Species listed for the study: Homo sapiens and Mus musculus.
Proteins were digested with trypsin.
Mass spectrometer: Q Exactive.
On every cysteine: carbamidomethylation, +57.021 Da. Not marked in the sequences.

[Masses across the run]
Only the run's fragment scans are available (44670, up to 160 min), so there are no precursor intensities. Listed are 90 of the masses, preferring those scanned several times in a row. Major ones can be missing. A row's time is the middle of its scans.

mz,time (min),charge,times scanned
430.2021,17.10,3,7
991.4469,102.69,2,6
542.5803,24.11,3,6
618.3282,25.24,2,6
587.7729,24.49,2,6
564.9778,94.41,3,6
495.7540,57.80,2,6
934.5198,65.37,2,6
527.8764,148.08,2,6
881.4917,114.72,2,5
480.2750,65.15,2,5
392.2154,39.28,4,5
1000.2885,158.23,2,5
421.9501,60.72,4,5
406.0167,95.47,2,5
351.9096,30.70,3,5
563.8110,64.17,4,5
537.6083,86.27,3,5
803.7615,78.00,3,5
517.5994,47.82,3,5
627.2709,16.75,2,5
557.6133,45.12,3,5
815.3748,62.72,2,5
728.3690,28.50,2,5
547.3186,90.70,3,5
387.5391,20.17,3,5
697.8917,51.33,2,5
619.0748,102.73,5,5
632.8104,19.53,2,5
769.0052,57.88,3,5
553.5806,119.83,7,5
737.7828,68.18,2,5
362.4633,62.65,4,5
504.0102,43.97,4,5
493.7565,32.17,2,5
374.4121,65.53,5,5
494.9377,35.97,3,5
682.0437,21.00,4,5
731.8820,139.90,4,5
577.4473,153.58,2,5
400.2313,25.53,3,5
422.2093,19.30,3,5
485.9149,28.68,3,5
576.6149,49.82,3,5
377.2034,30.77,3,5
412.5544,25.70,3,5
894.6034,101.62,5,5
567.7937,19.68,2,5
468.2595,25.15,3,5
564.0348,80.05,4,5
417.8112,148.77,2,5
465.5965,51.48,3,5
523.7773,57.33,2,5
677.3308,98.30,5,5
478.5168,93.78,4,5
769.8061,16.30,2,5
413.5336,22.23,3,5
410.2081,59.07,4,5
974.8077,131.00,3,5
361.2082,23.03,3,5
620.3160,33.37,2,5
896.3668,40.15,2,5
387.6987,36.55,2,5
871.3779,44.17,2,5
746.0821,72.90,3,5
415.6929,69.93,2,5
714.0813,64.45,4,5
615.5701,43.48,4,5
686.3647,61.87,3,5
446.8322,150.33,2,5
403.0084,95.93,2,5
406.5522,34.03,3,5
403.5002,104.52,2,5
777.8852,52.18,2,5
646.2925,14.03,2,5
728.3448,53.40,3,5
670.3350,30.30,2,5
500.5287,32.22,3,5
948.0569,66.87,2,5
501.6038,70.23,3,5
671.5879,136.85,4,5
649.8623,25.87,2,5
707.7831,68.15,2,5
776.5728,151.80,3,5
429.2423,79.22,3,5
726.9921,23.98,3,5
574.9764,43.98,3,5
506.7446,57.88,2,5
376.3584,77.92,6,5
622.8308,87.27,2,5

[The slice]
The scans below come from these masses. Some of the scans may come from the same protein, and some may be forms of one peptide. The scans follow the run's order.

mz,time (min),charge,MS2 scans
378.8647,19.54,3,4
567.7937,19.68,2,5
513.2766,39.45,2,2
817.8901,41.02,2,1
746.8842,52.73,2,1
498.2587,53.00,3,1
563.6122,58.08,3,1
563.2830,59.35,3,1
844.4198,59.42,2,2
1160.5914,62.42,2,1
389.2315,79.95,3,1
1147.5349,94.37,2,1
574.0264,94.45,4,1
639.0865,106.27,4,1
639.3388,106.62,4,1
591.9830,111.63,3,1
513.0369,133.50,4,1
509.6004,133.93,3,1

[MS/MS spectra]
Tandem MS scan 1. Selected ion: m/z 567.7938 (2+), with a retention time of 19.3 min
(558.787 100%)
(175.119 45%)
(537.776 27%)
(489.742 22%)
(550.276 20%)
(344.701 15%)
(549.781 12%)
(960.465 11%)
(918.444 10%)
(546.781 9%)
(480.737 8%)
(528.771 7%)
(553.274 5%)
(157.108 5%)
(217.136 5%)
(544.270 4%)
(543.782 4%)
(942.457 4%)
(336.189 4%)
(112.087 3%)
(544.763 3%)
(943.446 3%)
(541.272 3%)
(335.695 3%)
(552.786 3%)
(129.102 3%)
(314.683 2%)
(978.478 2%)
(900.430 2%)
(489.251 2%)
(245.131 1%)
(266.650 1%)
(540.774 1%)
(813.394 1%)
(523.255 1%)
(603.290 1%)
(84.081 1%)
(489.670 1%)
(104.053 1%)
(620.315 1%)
Best match: MISDRNSRR
Confidence in the match: 60%
Not ruled out: another sequence or form, probability 40%
From: RNA-binding protein 39 (RBM39, Q14498), if the peptide is right
Annotation: 104.053 M immonium | 112.087 R-NH3 immonium | 157.108 y1-H2O | 175.119 y1 | 217.136 a2 | 245.131 b2 | 266.650 y4 2+ | 335.695 y5-H2O 2+ | 336.189 y5-NH3 2+ | 344.701 y5 2+ | 480.737 b8 2+ | 558.787 parent-H2O 2+ | 603.290 b5 | 942.457 b8-H2O | 943.446 b8-NH3 | 960.465 b8

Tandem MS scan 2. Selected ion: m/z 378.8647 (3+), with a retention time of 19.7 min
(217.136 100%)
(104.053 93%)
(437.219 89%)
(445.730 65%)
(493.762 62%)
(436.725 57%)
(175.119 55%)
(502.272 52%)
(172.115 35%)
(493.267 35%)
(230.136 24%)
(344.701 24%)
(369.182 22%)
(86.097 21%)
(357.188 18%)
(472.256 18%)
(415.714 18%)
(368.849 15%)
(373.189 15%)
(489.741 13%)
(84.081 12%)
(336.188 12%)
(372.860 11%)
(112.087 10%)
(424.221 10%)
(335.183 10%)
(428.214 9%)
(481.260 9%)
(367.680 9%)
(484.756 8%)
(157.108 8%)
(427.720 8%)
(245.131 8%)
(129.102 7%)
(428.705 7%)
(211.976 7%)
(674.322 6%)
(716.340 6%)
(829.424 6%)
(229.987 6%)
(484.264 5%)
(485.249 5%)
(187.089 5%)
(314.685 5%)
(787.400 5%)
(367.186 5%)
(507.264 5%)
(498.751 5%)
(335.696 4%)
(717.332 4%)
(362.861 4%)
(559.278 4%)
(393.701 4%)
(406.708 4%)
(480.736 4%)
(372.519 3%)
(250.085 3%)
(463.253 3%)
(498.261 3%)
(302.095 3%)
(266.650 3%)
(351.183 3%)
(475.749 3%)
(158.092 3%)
Best match: MISDRNSRR
Confidence in the match: 99%
From: RNA-binding protein 39 (RBM39, Q14498)
Annotation: 86.097 L/I immonium | 104.053 M immonium | 112.087 R-NH3 immonium | 157.108 y1-H2O | 158.092 y1-NH3 | 175.119 y1 | 217.136 a2 | 245.131 b2 | 266.650 y4 2+ | 335.183 y8 3+ | 335.696 y5-H2O 2+ | 336.188 y5-NH3 2+ | 344.701 y5 2+ | 372.860 parent-H2O 3+ | 373.189 parent-NH3 3+ | 393.701 y6-NH3 2+ | 436.725 y7-H2O 2+ | 437.219 y7-NH3 2+ | 445.730 y7 2+ | 480.736 b8 2+ | 493.267 y8-H2O 2+ | 493.762 y8-NH3 2+ | 502.272 y8 2+ | 717.332 b6

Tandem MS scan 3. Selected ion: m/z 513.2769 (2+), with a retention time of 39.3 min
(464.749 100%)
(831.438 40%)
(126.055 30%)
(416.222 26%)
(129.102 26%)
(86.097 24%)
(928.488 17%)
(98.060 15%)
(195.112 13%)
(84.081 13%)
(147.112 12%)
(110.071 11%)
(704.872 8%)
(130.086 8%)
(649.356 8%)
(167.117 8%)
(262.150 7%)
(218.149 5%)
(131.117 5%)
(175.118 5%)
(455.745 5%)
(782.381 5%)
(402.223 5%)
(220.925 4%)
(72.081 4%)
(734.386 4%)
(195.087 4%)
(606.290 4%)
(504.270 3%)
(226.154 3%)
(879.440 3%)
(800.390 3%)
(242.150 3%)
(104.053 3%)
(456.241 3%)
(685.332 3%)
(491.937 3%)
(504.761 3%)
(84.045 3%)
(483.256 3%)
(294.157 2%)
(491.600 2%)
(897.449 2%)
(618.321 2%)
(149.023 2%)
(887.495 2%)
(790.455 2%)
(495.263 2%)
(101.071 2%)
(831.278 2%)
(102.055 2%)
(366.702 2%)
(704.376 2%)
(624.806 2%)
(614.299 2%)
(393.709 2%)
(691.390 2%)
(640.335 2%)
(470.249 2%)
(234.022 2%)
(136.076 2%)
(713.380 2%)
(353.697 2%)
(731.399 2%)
Best match: no confident match

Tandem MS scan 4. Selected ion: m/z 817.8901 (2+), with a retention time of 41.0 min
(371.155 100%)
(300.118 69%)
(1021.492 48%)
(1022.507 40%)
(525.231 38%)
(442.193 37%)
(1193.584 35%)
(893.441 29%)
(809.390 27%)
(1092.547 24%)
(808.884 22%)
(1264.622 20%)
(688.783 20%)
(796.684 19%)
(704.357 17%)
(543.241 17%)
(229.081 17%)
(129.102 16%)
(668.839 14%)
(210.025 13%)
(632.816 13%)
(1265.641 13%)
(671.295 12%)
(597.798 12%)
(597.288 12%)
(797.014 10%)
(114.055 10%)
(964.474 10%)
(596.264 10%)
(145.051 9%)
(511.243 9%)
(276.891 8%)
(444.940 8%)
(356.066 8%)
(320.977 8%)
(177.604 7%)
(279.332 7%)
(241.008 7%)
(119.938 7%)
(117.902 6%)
Best match: [Acetyl]-ADAAATAGAGGSGTRSGSK
Confidence in the match: 99%
From: Transcription initiation factor TFIID subunit 8 (TAF8, Q7Z7C8)
Annotation: 114.055 b1 | 129.102 y1-H2O | 229.081 b2 | 300.118 b3 | 371.155 b4 | 442.193 b5 | 525.231 b6-H2O | 543.241 b6 | 596.264 b7-H2O | 597.288 y14 2+ | 632.816 y15 2+ | 671.295 b8 | 808.884 parent-H2O 2+ | 809.390 parent-NH3 2+ | 893.441 y10 | 964.474 y11 | 1021.492 y12 | 1092.547 y13 | 1193.584 y14 | 1264.622 y15

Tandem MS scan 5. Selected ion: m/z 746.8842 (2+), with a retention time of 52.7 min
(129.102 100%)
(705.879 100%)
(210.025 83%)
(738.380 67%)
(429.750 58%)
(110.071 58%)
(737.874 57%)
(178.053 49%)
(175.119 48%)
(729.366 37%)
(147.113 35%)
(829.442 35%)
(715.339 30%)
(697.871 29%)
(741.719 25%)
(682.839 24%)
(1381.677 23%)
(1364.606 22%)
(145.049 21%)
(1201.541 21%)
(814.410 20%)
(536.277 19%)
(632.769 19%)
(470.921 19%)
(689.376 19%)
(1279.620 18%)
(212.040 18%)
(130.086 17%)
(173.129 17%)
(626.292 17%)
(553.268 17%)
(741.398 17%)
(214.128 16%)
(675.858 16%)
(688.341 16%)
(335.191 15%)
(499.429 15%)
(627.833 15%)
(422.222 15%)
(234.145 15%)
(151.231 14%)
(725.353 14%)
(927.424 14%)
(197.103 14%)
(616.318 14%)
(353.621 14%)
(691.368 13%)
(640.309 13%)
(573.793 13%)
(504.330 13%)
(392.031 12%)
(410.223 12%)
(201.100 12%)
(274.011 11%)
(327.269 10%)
Best match: GRPCKIVEMSTSK
Confidence in the match: 99%
From: Ptms protein (Ptms, Q66JR8, Mus musculus) (or a close relative)
Annotation: 129.102 y1-H2O | 130.086 y1-NH3 | 147.113 y1 | 197.103 b2-NH3 | 214.128 b2 | 234.145 y2 | 335.191 y3 | 422.222 y4 | 536.277 b9 2+ | 553.268 y5 | 737.874 parent-H2O 2+ | 738.380 parent-NH3 2+ | 1279.620 y11

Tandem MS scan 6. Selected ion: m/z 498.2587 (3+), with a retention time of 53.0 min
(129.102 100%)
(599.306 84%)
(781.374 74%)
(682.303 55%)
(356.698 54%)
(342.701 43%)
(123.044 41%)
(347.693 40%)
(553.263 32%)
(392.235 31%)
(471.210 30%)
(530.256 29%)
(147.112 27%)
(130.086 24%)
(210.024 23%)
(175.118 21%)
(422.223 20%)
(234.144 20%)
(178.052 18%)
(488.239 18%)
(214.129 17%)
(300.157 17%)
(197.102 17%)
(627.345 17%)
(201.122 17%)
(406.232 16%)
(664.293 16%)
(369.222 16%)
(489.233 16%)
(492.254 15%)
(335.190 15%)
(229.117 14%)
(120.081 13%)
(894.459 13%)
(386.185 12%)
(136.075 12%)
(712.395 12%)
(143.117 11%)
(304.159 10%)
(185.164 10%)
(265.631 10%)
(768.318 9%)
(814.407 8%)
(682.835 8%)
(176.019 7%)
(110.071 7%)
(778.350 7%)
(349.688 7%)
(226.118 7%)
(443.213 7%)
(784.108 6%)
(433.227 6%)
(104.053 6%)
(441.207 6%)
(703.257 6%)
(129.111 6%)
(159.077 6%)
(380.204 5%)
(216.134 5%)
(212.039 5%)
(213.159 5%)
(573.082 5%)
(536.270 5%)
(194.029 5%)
Same neutral mass as scan 5, at another charge and at about the same time. Recurring here: that scan's b2, b9 2+, y1, y2, y3, y4 and y5.
Best match: GRPCKIVEMSTSK
Confidence in the match: 99%
From: Ptms protein (Ptms, Q66JR8, Mus musculus) (or a close relative)
Annotation: 104.053 M immonium | 129.102 y1-H2O | 129.111 R immonium | 130.086 y1-NH3 | 147.112 y1 | 185.164 internal IV-CO | 197.102 b2-NH3 | 201.122 internal VE-CO | 213.159 internal IV | 214.129 b2 | 216.134 y2-H2O | 229.117 internal VE | 234.144 y2 | 300.157 b5 2+ | 335.190 y3 | 347.693 b6-H2O 2+ | 356.698 b6 2+ | 386.185 internal PCK | 406.232 b7 2+ | 422.223 y4 | 443.213 a4 | 471.210 b4 | 492.254 parent-H2O 3+ | 536.270 b9 2+ | 553.263 y5 | 599.306 b5 | 664.293 y6-H2O | 682.303 y6 | 712.395 b6 | 781.374 y7 | 894.459 y8

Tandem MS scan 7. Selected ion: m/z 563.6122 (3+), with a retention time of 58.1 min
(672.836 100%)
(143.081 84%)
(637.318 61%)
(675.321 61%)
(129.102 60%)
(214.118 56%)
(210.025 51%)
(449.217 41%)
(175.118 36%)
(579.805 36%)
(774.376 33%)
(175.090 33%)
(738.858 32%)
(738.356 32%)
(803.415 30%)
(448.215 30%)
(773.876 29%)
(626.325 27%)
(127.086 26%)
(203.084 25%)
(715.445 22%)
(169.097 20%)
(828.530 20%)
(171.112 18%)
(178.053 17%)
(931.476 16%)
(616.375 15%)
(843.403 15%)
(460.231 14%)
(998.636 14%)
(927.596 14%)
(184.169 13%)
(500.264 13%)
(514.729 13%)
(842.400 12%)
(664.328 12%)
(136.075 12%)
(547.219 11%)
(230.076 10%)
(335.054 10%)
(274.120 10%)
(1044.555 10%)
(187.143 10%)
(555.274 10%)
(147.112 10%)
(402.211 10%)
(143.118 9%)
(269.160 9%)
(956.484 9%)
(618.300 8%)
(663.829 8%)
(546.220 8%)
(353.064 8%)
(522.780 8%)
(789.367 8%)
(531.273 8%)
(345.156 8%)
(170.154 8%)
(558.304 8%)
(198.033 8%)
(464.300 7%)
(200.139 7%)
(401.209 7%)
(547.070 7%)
Best match: AAAMAN[Deamidated]NLQKGSAGPMR
Confidence in the match: 90%
Not ruled out: AAAMANN[Deamidated]LQKGSAGPMR, probability 10%
From: RNA-binding protein 39 (RBM39, Q14498)
Annotation (top candidate): 143.081 b2 | 175.090 internal AM-CO | 175.118 y1 | 203.084 internal AM | 214.118 b3 | 230.076 internal N[Deamidated]N | 274.120 internal AAM | 345.156 b4 | 402.211 y8 2+ | 460.231 y4 | 522.780 y10 2+ | 531.273 y5 | 579.805 y11 2+ | 618.300 y6 | 637.318 y12 2+ | 663.829 y13-H2O 2+ | 664.328 y13-NH3 2+ | 672.836 y13 2+ | 675.321 y7 | 738.356 y14 2+ | 738.858 y14 2+ isotope | 773.876 y15 2+ | 774.376 y15 2+ isotope | 803.415 y8 | 931.476 y9 | 1044.555 y10

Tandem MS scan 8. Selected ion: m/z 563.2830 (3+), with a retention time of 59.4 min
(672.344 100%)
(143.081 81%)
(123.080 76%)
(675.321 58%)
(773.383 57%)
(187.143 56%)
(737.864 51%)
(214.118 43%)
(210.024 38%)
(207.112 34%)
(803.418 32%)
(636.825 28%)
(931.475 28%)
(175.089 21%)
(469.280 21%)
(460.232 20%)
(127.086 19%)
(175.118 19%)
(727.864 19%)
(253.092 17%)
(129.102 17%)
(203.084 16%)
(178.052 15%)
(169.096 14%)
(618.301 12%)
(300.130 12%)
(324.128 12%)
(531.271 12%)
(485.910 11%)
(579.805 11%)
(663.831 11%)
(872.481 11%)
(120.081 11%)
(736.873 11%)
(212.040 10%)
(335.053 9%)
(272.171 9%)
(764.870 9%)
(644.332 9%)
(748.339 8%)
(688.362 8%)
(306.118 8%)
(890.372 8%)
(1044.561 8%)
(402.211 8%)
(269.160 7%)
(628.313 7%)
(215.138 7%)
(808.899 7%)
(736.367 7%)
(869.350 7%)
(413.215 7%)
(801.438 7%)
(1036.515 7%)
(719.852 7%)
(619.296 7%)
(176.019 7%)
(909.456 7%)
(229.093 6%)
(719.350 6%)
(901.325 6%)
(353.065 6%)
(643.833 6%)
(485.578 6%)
Against scan 7, the neutral mass is about 0.99 Da lighter. Recurring here: that scan's y5, y6, y7, y8, y8 2+, y9, y10 and y11 2+. Moved by the same mass, divided by the ion's charge: scan 7's y12 2+ to 636.825, y13 2+ to 672.344, y14 2+ to 737.864, y15 2+ to 773.383.
Best match: AAAMANNLQKGSAGPMR
Confidence in the match: 99%
From: RNA-binding protein 39 (RBM39, Q14498)
Annotation: 143.081 b2 | 175.089 internal AM-CO | 175.118 y1 | 203.084 internal AM | 214.118 b3 | 229.093 internal NN | 300.130 internal ANN | 402.211 y8 2+ | 413.215 internal ANNL | 460.232 y4 | 531.271 y5 | 579.805 y11 2+ | 618.301 y6 | 628.313 y12-NH3 2+ | 636.825 y12 2+ | 663.831 y13-NH3 2+ | 672.344 y13 2+ | 675.321 y7 | 737.864 y14 2+ | 764.870 y15-NH3 2+ | 773.383 y15 2+ | 803.418 y8 | 808.899 y16 2+ | 931.475 y9 | 1044.561 y10

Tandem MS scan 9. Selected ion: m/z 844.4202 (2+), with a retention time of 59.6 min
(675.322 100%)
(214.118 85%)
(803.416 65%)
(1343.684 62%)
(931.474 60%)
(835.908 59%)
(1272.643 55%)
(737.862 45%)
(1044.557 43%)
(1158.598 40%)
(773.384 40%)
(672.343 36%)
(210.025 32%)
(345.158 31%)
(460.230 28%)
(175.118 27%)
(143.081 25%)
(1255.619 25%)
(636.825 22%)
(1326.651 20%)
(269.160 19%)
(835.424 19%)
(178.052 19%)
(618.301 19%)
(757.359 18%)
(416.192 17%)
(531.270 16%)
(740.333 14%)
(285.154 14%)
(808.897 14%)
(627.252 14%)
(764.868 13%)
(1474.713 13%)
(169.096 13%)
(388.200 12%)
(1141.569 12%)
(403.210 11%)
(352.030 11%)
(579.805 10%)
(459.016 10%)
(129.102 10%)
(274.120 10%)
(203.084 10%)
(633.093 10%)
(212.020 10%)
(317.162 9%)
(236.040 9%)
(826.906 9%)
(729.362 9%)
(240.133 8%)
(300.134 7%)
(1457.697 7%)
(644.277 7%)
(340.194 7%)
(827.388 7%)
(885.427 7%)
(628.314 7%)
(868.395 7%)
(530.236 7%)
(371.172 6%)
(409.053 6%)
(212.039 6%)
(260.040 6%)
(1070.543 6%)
Same neutral mass as scan 8, in a different charge state and at about the same time. Shared peaks include that scan's y9, y10, y11 2+, y12 2+, y13 2+, y14 2+, y15 2+ and y16 2+.
Best match: AAAMANNLQKGSAGPMR
Confidence in the match: 99%
From: RNA-binding protein 39 (RBM39, Q14498)
Annotation: 143.081 b2 | 175.118 y1 | 203.084 internal AM | 214.118 b3 | 274.120 internal AAM | 317.162 a4 | 345.158 b4 | 388.200 a5 | 403.210 y3 | 416.192 b5 | 460.230 y4 | 530.236 b6 | 531.270 y5 | 579.805 y11 2+ | 618.301 y6 | 627.252 b7-NH3 | 628.314 y12-NH3 2+ | 636.825 y12 2+ | 644.277 b7 | 672.343 y13 2+ | 675.322 y7 | 737.862 y14 2+ | 740.333 b8-NH3 | 757.359 b8 | 764.868 y15-NH3 2+ | 773.384 y15 2+ | 803.416 y8 | 808.897 y16 2+ | 835.908 parent-NH3 2+ | 868.395 b9-NH3 | 885.427 b9 | 931.474 y9 | 1044.557 y10 | 1070.543 b11 | 1141.569 y11-NH3 | 1158.598 y11 | 1255.619 y12-NH3 | 1272.643 y12 | 1326.651 y13-NH3 | 1343.684 y13 | 1457.697 y14-NH3 | 1474.713 y14

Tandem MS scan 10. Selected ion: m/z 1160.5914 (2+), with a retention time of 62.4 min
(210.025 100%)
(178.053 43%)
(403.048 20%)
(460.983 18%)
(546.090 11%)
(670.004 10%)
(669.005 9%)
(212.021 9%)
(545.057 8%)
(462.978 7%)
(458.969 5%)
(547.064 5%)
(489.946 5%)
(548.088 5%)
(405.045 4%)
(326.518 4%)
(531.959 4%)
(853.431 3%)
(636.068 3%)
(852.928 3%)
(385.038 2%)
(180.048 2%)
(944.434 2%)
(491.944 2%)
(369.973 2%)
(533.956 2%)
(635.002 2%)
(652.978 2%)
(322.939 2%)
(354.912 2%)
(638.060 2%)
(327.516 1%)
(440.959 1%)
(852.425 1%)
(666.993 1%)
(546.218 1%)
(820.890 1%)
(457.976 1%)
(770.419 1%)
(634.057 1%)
Best match: no peptide assigned

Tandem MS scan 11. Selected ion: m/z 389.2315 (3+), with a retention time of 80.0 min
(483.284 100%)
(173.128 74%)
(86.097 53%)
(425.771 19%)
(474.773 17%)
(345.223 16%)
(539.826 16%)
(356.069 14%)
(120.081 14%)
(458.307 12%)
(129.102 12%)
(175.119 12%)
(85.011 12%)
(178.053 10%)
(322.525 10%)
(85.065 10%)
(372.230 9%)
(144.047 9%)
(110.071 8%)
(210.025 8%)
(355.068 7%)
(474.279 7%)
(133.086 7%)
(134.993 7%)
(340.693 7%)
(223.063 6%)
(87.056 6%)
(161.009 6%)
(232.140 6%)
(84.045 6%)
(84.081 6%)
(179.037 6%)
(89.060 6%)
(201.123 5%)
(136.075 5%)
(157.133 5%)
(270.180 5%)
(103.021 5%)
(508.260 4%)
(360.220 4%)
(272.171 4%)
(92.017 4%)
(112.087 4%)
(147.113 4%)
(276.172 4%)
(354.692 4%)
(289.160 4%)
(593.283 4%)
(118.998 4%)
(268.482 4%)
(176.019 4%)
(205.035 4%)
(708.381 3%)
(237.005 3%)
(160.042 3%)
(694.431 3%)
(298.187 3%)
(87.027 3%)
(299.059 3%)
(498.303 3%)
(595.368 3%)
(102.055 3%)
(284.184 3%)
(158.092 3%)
Best match: SLN[Deamidated]RVHLLGR
Confidence in the match: 99%
From: Single-stranded DNA-binding protein, mitochondrial (SSBP1, Q04837)
Annotation: 86.097 L/I immonium | 110.071 H immonium | 112.087 R-NH3 immonium | 158.092 y1-NH3 | 173.128 a2 | 175.119 y1 | 201.123 b2 | 232.140 y2 | 284.184 y7 3+ | 298.187 y5 2+ | 322.525 y8 3+ | 345.223 y3 | 354.692 b6 2+ | 360.220 y9 3+ | 425.771 y7 2+ | 458.307 y4 | 474.773 y8-NH3 2+ | 483.284 y8 2+ | 508.260 internal N[Deamidated]RVH | 539.826 y9 2+ | 595.368 y5 | 694.431 y6 | 708.381 b6

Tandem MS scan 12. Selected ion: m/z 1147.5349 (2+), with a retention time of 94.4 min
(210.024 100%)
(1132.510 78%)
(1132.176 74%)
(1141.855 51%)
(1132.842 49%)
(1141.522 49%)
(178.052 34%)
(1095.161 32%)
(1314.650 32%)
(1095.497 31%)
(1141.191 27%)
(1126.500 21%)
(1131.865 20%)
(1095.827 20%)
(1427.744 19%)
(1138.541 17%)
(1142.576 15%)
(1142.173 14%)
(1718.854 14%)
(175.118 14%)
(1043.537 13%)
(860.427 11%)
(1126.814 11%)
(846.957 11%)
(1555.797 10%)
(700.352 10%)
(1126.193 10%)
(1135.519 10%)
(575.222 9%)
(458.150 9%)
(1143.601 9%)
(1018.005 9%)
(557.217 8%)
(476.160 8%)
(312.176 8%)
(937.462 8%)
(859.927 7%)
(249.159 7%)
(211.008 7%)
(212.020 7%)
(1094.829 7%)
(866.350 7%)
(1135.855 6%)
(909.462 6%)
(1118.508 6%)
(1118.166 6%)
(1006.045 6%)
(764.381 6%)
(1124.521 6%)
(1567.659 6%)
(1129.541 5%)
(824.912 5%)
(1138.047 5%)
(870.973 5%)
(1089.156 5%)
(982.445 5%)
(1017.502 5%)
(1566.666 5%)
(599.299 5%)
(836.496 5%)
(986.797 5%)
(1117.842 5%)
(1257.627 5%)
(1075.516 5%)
Best match: SGDSEVYQLGDVSQKTTWHR with an M+1 precursor
Confidence in the match: 90%
From: Single-stranded DNA-binding protein, mitochondrial (SSBP1, Q04837)
Annotation: 175.118 y1 | 312.176 y2 | 458.150 b5-H2O | 476.160 b5 | 557.217 b6-H2O | 575.222 b6 | 599.299 y4 | 700.352 y5 | 859.927 y14 2+ | 860.427 y14 2+ isotope | 866.350 b8 | 909.462 y15 2+ | 982.445 b18-H2O 2+ | 1017.502 y17 2+ | 1018.005 y17 2+ isotope | 1043.537 y8 | 1138.047 parent-H2O 2+ | 1138.541 parent-H2O 2+ isotope | 1257.627 y10 | 1314.650 y11 | 1427.744 y12 | 1555.797 y13 | 1718.854 y14

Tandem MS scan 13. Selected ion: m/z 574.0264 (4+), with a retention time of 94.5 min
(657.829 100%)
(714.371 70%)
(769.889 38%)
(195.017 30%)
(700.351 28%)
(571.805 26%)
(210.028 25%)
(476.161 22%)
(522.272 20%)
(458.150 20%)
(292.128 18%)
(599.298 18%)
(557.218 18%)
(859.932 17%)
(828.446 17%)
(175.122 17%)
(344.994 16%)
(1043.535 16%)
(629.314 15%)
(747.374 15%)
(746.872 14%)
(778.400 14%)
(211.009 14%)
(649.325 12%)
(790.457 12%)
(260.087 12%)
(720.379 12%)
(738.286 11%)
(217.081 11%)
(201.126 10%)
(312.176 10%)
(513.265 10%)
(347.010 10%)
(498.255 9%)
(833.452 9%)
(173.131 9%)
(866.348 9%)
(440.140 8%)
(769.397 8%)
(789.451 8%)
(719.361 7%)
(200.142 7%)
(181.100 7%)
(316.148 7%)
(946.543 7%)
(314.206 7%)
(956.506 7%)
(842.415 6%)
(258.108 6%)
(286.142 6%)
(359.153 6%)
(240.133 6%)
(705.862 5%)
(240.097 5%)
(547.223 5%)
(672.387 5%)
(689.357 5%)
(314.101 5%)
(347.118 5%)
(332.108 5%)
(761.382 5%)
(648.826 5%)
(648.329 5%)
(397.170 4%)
Best match: SGDSEVYQLGDVSQKTTWHR
Confidence in the match: 99%
From: Single-stranded DNA-binding protein, mitochondrial (SSBP1, Q04837)
Annotation: 217.081 internal SE | 260.087 b3 | 292.128 internal YQ | 312.176 y2 | 316.148 internal SEV | 332.108 internal DSE | 347.118 b4 | 359.153 internal GDVS | 458.150 b5-H2O | 476.161 b5 | 498.255 y3 | 513.265 y8-H2O 2+ | 522.272 y8 2+ | 557.218 b6-H2O | 571.805 y9 2+ | 599.298 y4 | 629.314 y10 2+ | 648.826 y11-H2O 2+ | 657.829 y11 2+ | 700.351 y5 | 705.862 y12-NH3 2+ | 714.371 y12 2+ | 738.286 b7 | 769.397 y13-H2O 2+ | 769.889 y13-NH3 2+ | 778.400 y13 2+ | 828.446 y6 | 859.932 y14 2+ | 866.348 b8 | 956.506 y7 | 1043.535 y8

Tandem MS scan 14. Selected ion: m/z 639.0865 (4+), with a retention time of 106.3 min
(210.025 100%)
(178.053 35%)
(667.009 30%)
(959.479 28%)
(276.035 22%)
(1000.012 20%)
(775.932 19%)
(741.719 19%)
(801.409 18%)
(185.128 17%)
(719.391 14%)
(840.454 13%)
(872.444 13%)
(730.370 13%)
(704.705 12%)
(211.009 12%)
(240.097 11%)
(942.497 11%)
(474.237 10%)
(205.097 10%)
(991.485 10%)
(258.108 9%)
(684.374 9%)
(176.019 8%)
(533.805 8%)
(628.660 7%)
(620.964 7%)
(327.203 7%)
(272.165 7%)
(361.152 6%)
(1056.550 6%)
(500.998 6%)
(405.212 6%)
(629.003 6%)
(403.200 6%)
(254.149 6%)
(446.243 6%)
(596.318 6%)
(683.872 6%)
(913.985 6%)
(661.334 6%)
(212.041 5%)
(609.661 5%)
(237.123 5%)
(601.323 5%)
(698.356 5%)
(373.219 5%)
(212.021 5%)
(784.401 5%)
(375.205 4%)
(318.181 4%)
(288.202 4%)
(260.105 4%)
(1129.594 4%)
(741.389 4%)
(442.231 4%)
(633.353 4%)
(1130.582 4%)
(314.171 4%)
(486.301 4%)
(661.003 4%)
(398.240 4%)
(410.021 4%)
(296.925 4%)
Best match: ALEQLN[Deamidated]GFELAGRPMKVGHVTER
Confidence in the match: 98%
From: RNA-binding protein 39 (RBM39, Q14498)
Annotation: 185.128 b2 | 314.171 b3 | 405.212 y3 | 442.231 b4 | 609.661 y16 3+ | 667.009 y18 3+ | 683.872 y12 2+ | 684.374 y12 2+ isotope | 698.356 y6 | 704.705 y19 3+ | 719.391 y13 2+ | 775.932 y14 2+ | 840.454 y15 2+ | 913.985 y16 2+ | 942.497 y17 2+ | 1000.012 y18 2+

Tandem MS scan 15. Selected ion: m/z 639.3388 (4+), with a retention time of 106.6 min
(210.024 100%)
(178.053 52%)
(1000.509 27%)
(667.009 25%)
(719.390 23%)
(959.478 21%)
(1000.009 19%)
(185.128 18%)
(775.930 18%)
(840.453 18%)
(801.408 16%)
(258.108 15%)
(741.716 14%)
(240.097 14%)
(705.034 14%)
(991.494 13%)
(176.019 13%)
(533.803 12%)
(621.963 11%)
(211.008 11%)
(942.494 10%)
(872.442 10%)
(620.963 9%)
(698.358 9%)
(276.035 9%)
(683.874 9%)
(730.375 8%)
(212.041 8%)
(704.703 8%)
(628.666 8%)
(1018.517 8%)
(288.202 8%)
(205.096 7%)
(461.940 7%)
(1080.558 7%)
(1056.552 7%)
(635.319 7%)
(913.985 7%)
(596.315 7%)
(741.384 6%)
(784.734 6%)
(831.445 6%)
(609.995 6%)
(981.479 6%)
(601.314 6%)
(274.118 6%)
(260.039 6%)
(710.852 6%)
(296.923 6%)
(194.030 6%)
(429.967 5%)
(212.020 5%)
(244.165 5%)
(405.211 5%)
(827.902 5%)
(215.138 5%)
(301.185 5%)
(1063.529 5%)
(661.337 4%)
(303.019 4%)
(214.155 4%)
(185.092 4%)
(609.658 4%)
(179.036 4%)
Best match: ALEQLN[Deamidated]GFELAGRPMKVGHVTER with an M+1 precursor
Confidence in the match: 90%
From: RNA-binding protein 39 (RBM39, Q14498)
Annotation: 185.128 b2 | 405.211 y3 | 609.658 y16 3+ | 609.995 y16 3+ isotope | 628.666 y17 3+ | 667.009 y18 3+ | 683.874 y12 2+ | 698.358 y6 | 704.703 y19 3+ | 705.034 y19 3+ isotope | 719.390 y13 2+ | 775.930 y14 2+ | 831.445 y15-H2O 2+ | 840.453 y15 2+ | 913.985 y16 2+ | 942.494 y17 2+ | 991.494 y18-NH3 2+ | 1000.009 y18 2+ | 1000.509 y18 2+ isotope | 1056.552 y9

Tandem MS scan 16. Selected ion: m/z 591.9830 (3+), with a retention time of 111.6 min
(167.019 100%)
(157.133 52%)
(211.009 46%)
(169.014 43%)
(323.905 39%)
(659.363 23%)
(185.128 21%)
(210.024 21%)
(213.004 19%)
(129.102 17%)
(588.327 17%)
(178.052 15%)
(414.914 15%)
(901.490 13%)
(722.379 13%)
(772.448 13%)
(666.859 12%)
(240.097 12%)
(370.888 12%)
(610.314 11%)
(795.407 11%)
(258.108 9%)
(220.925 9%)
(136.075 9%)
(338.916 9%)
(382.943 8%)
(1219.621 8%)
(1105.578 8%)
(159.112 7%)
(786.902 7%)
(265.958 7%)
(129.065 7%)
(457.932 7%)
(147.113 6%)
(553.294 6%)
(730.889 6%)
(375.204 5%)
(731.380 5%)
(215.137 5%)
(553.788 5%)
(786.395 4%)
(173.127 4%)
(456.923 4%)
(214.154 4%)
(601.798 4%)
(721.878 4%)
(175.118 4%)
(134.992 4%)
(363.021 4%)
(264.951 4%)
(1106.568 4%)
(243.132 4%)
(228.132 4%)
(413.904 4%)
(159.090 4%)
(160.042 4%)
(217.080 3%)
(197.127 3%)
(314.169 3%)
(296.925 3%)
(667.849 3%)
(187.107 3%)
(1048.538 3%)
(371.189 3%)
Against scan 14, this peptide measures about 779.39 Da lighter. The peaks in common include scan 14's b2 and b3. Moved by the same mass, divided by the ion's charge: that scan's y18 2+ to 610.314 (y11 2+ here).
Best match: ALEQLNGFELAGRPMK
Confidence in the match: 99%
From: RNA-binding protein 39 (RBM39, Q14498)
Annotation: 129.102 y1-H2O | 147.113 y1 | 157.133 a2 | 185.128 b2 | 314.169 b3 | 371.189 internal LEQ | 375.204 y3 | 553.294 y10 2+ | 588.327 y5 | 601.798 y11-NH3 2+ | 610.314 y11 2+ | 659.363 y6 | 666.859 y12 2+ | 721.878 y13-H2O 2+ | 722.379 y13-NH3 2+ | 730.889 y13 2+ | 772.448 y7 | 786.395 y14-H2O 2+ | 786.902 y14-H2O 2+ isotope | 795.407 y14 2+ | 901.490 y8 | 1105.578 y10 | 1219.621 y11

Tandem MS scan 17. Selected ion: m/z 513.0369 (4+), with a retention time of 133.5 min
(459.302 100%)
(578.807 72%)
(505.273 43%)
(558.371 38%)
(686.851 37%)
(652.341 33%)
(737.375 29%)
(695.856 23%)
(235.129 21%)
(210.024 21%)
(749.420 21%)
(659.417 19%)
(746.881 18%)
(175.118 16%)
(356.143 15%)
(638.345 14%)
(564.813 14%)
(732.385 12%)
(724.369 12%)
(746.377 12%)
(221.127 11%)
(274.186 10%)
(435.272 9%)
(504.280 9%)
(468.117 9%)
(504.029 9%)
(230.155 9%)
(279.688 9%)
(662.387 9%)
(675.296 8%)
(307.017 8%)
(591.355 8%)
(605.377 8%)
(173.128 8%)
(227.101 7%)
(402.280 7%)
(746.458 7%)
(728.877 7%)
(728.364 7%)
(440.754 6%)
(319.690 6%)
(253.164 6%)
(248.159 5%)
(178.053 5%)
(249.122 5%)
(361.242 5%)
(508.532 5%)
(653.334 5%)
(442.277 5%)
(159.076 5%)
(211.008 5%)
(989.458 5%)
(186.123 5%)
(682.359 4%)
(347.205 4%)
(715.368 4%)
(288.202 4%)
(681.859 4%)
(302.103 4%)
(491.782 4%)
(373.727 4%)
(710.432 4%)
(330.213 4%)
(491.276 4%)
Best match: IRPRDLEEFFSTVGKVR
Confidence in the match: 99%
From: RNA-binding protein 39 (RBM39, Q14498)
Annotation: 175.118 y1 | 186.123 internal GK | 230.155 y4 2+ | 253.164 b2-NH3 | 274.186 y2 | 279.688 y5 2+ | 319.690 b5 2+ | 330.213 y6 2+ | 373.727 y7 2+ | 402.280 y3 | 440.754 b7 2+ | 442.277 y4-NH3 | 459.302 y4 | 505.273 b8 2+ | 508.532 parent-H2O 4+ | 558.371 y5 | 578.807 b9 2+ | 652.341 b10 2+ | 659.417 y6 | 686.851 b11-H2O 2+ | 695.856 b11 2+ | 737.375 b12-H2O 2+ | 746.377 b12 2+ | 746.881 b12 2+ isotope

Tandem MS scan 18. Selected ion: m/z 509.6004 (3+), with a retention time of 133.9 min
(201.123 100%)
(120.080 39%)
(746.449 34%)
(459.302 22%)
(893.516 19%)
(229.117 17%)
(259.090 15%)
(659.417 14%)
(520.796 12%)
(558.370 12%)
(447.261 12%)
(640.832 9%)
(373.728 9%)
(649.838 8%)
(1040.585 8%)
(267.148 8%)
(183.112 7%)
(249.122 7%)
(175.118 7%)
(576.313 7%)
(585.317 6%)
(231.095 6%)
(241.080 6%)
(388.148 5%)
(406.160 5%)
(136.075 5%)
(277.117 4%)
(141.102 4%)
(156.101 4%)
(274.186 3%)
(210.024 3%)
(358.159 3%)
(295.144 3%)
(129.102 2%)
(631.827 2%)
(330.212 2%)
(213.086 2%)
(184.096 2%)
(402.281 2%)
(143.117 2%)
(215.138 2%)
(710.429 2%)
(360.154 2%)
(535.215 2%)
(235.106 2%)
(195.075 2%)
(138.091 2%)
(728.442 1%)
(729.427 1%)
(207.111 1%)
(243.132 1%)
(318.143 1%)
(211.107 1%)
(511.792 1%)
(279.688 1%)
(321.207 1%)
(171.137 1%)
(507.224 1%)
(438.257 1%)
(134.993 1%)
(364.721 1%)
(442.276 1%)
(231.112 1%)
Compared with scan 17, this peptide measures about 522.34 Da lighter. Shared peaks include scan 17's y2, y3, y4, y5, y5 2+, y6, y6 2+ and y7 2+.
Best match: DLEEFFSTVGKVR
Confidence in the match: 99%
From: RNA-binding protein 39 (RBM39, Q14498)
Annotation: 120.080 F immonium | 175.118 y1 | 201.123 a2 | 207.111 internal FS-CO | 211.107 b2-H2O | 215.138 internal LE-CO | 229.117 b2 | 231.095 internal EE-CO | 235.106 internal FS | 241.080 internal EE-H2O | 243.132 internal LE | 249.122 internal EF-CO | 259.090 internal EE | 267.148 internal FF-CO | 274.186 y2 | 277.117 internal EF | 279.688 y5 2+ | 295.144 internal FF | 321.207 y6-H2O 2+ | 330.212 y6 2+ | 358.159 b3 | 364.721 y7-H2O 2+ | 373.728 y7 2+ | 388.148 internal EEF-H2O | 402.281 y3 | 406.160 internal EEF | 438.257 y8-H2O 2+ | 442.276 y4-NH3 | 447.261 y8 2+ | 459.302 y4 | 511.792 y9-H2O 2+ | 520.796 y9 2+ | 558.370 y5 | 576.313 y10-H2O 2+ | 585.317 y10 2+ | 640.832 y11-H2O 2+ | 649.838 y11 2+ | 659.417 y6 | 728.442 y7-H2O | 729.427 y7-NH3 | 746.449 y7 | 893.516 y8 | 1040.585 y9

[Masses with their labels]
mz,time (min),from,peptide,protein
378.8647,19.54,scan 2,MISDRNSRR,RBM39
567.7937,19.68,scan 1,MISDRNSRR (uncertain),"RBM39, if the peptide is right"
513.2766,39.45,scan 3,unknown,-
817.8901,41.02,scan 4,[Acetyl]-ADAAATAGAGGSGTRSGSK,TAF8
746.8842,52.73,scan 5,GRPCKIVEMSTSK,Ptms (or a close relative)
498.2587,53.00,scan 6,GRPCKIVEMSTSK,Ptms (or a close relative)
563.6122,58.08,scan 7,AAAMAN[Deamidated]NLQKGSAGPMR (site uncertain),RBM39
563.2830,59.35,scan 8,AAAMANNLQKGSAGPMR,RBM39
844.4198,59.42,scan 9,AAAMANNLQKGSAGPMR,RBM39
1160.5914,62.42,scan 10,unknown,-
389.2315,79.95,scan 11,SLN[Deamidated]RVHLLGR,SSBP1
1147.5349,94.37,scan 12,SGDSEVYQLGDVSQKTTWHR with an M+1 precursor,SSBP1
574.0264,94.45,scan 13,SGDSEVYQLGDVSQKTTWHR,SSBP1
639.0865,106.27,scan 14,ALEQLN[Deamidated]GFELAGRPMKVGHVTER,RBM39
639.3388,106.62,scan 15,ALEQLN[Deamidated]GFELAGRPMKVGHVTER with an M+1 precursor,RBM39
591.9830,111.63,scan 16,ALEQLNGFELAGRPMK,RBM39
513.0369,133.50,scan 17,IRPRDLEEFFSTVGKVR,RBM39
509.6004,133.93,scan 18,DLEEFFSTVGKVR,RBM39

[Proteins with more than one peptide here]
- Scans 2, 7, 8, 9, 14, 15, 16, 17 and 18: 6 peptides of RNA-binding protein 39 (RBM39, Q14498). These scans cover residues 164-180, 184-192, 235-251 and 307-329 of its 530 residues. Scan 1 may belong here too.
- Scans 11, 12 and 13: 2 peptides of Single-stranded DNA-binding protein, mitochondrial (SSBP1, Q04837). These scans cover residues 29-38 and 67-86 of its 148 residues.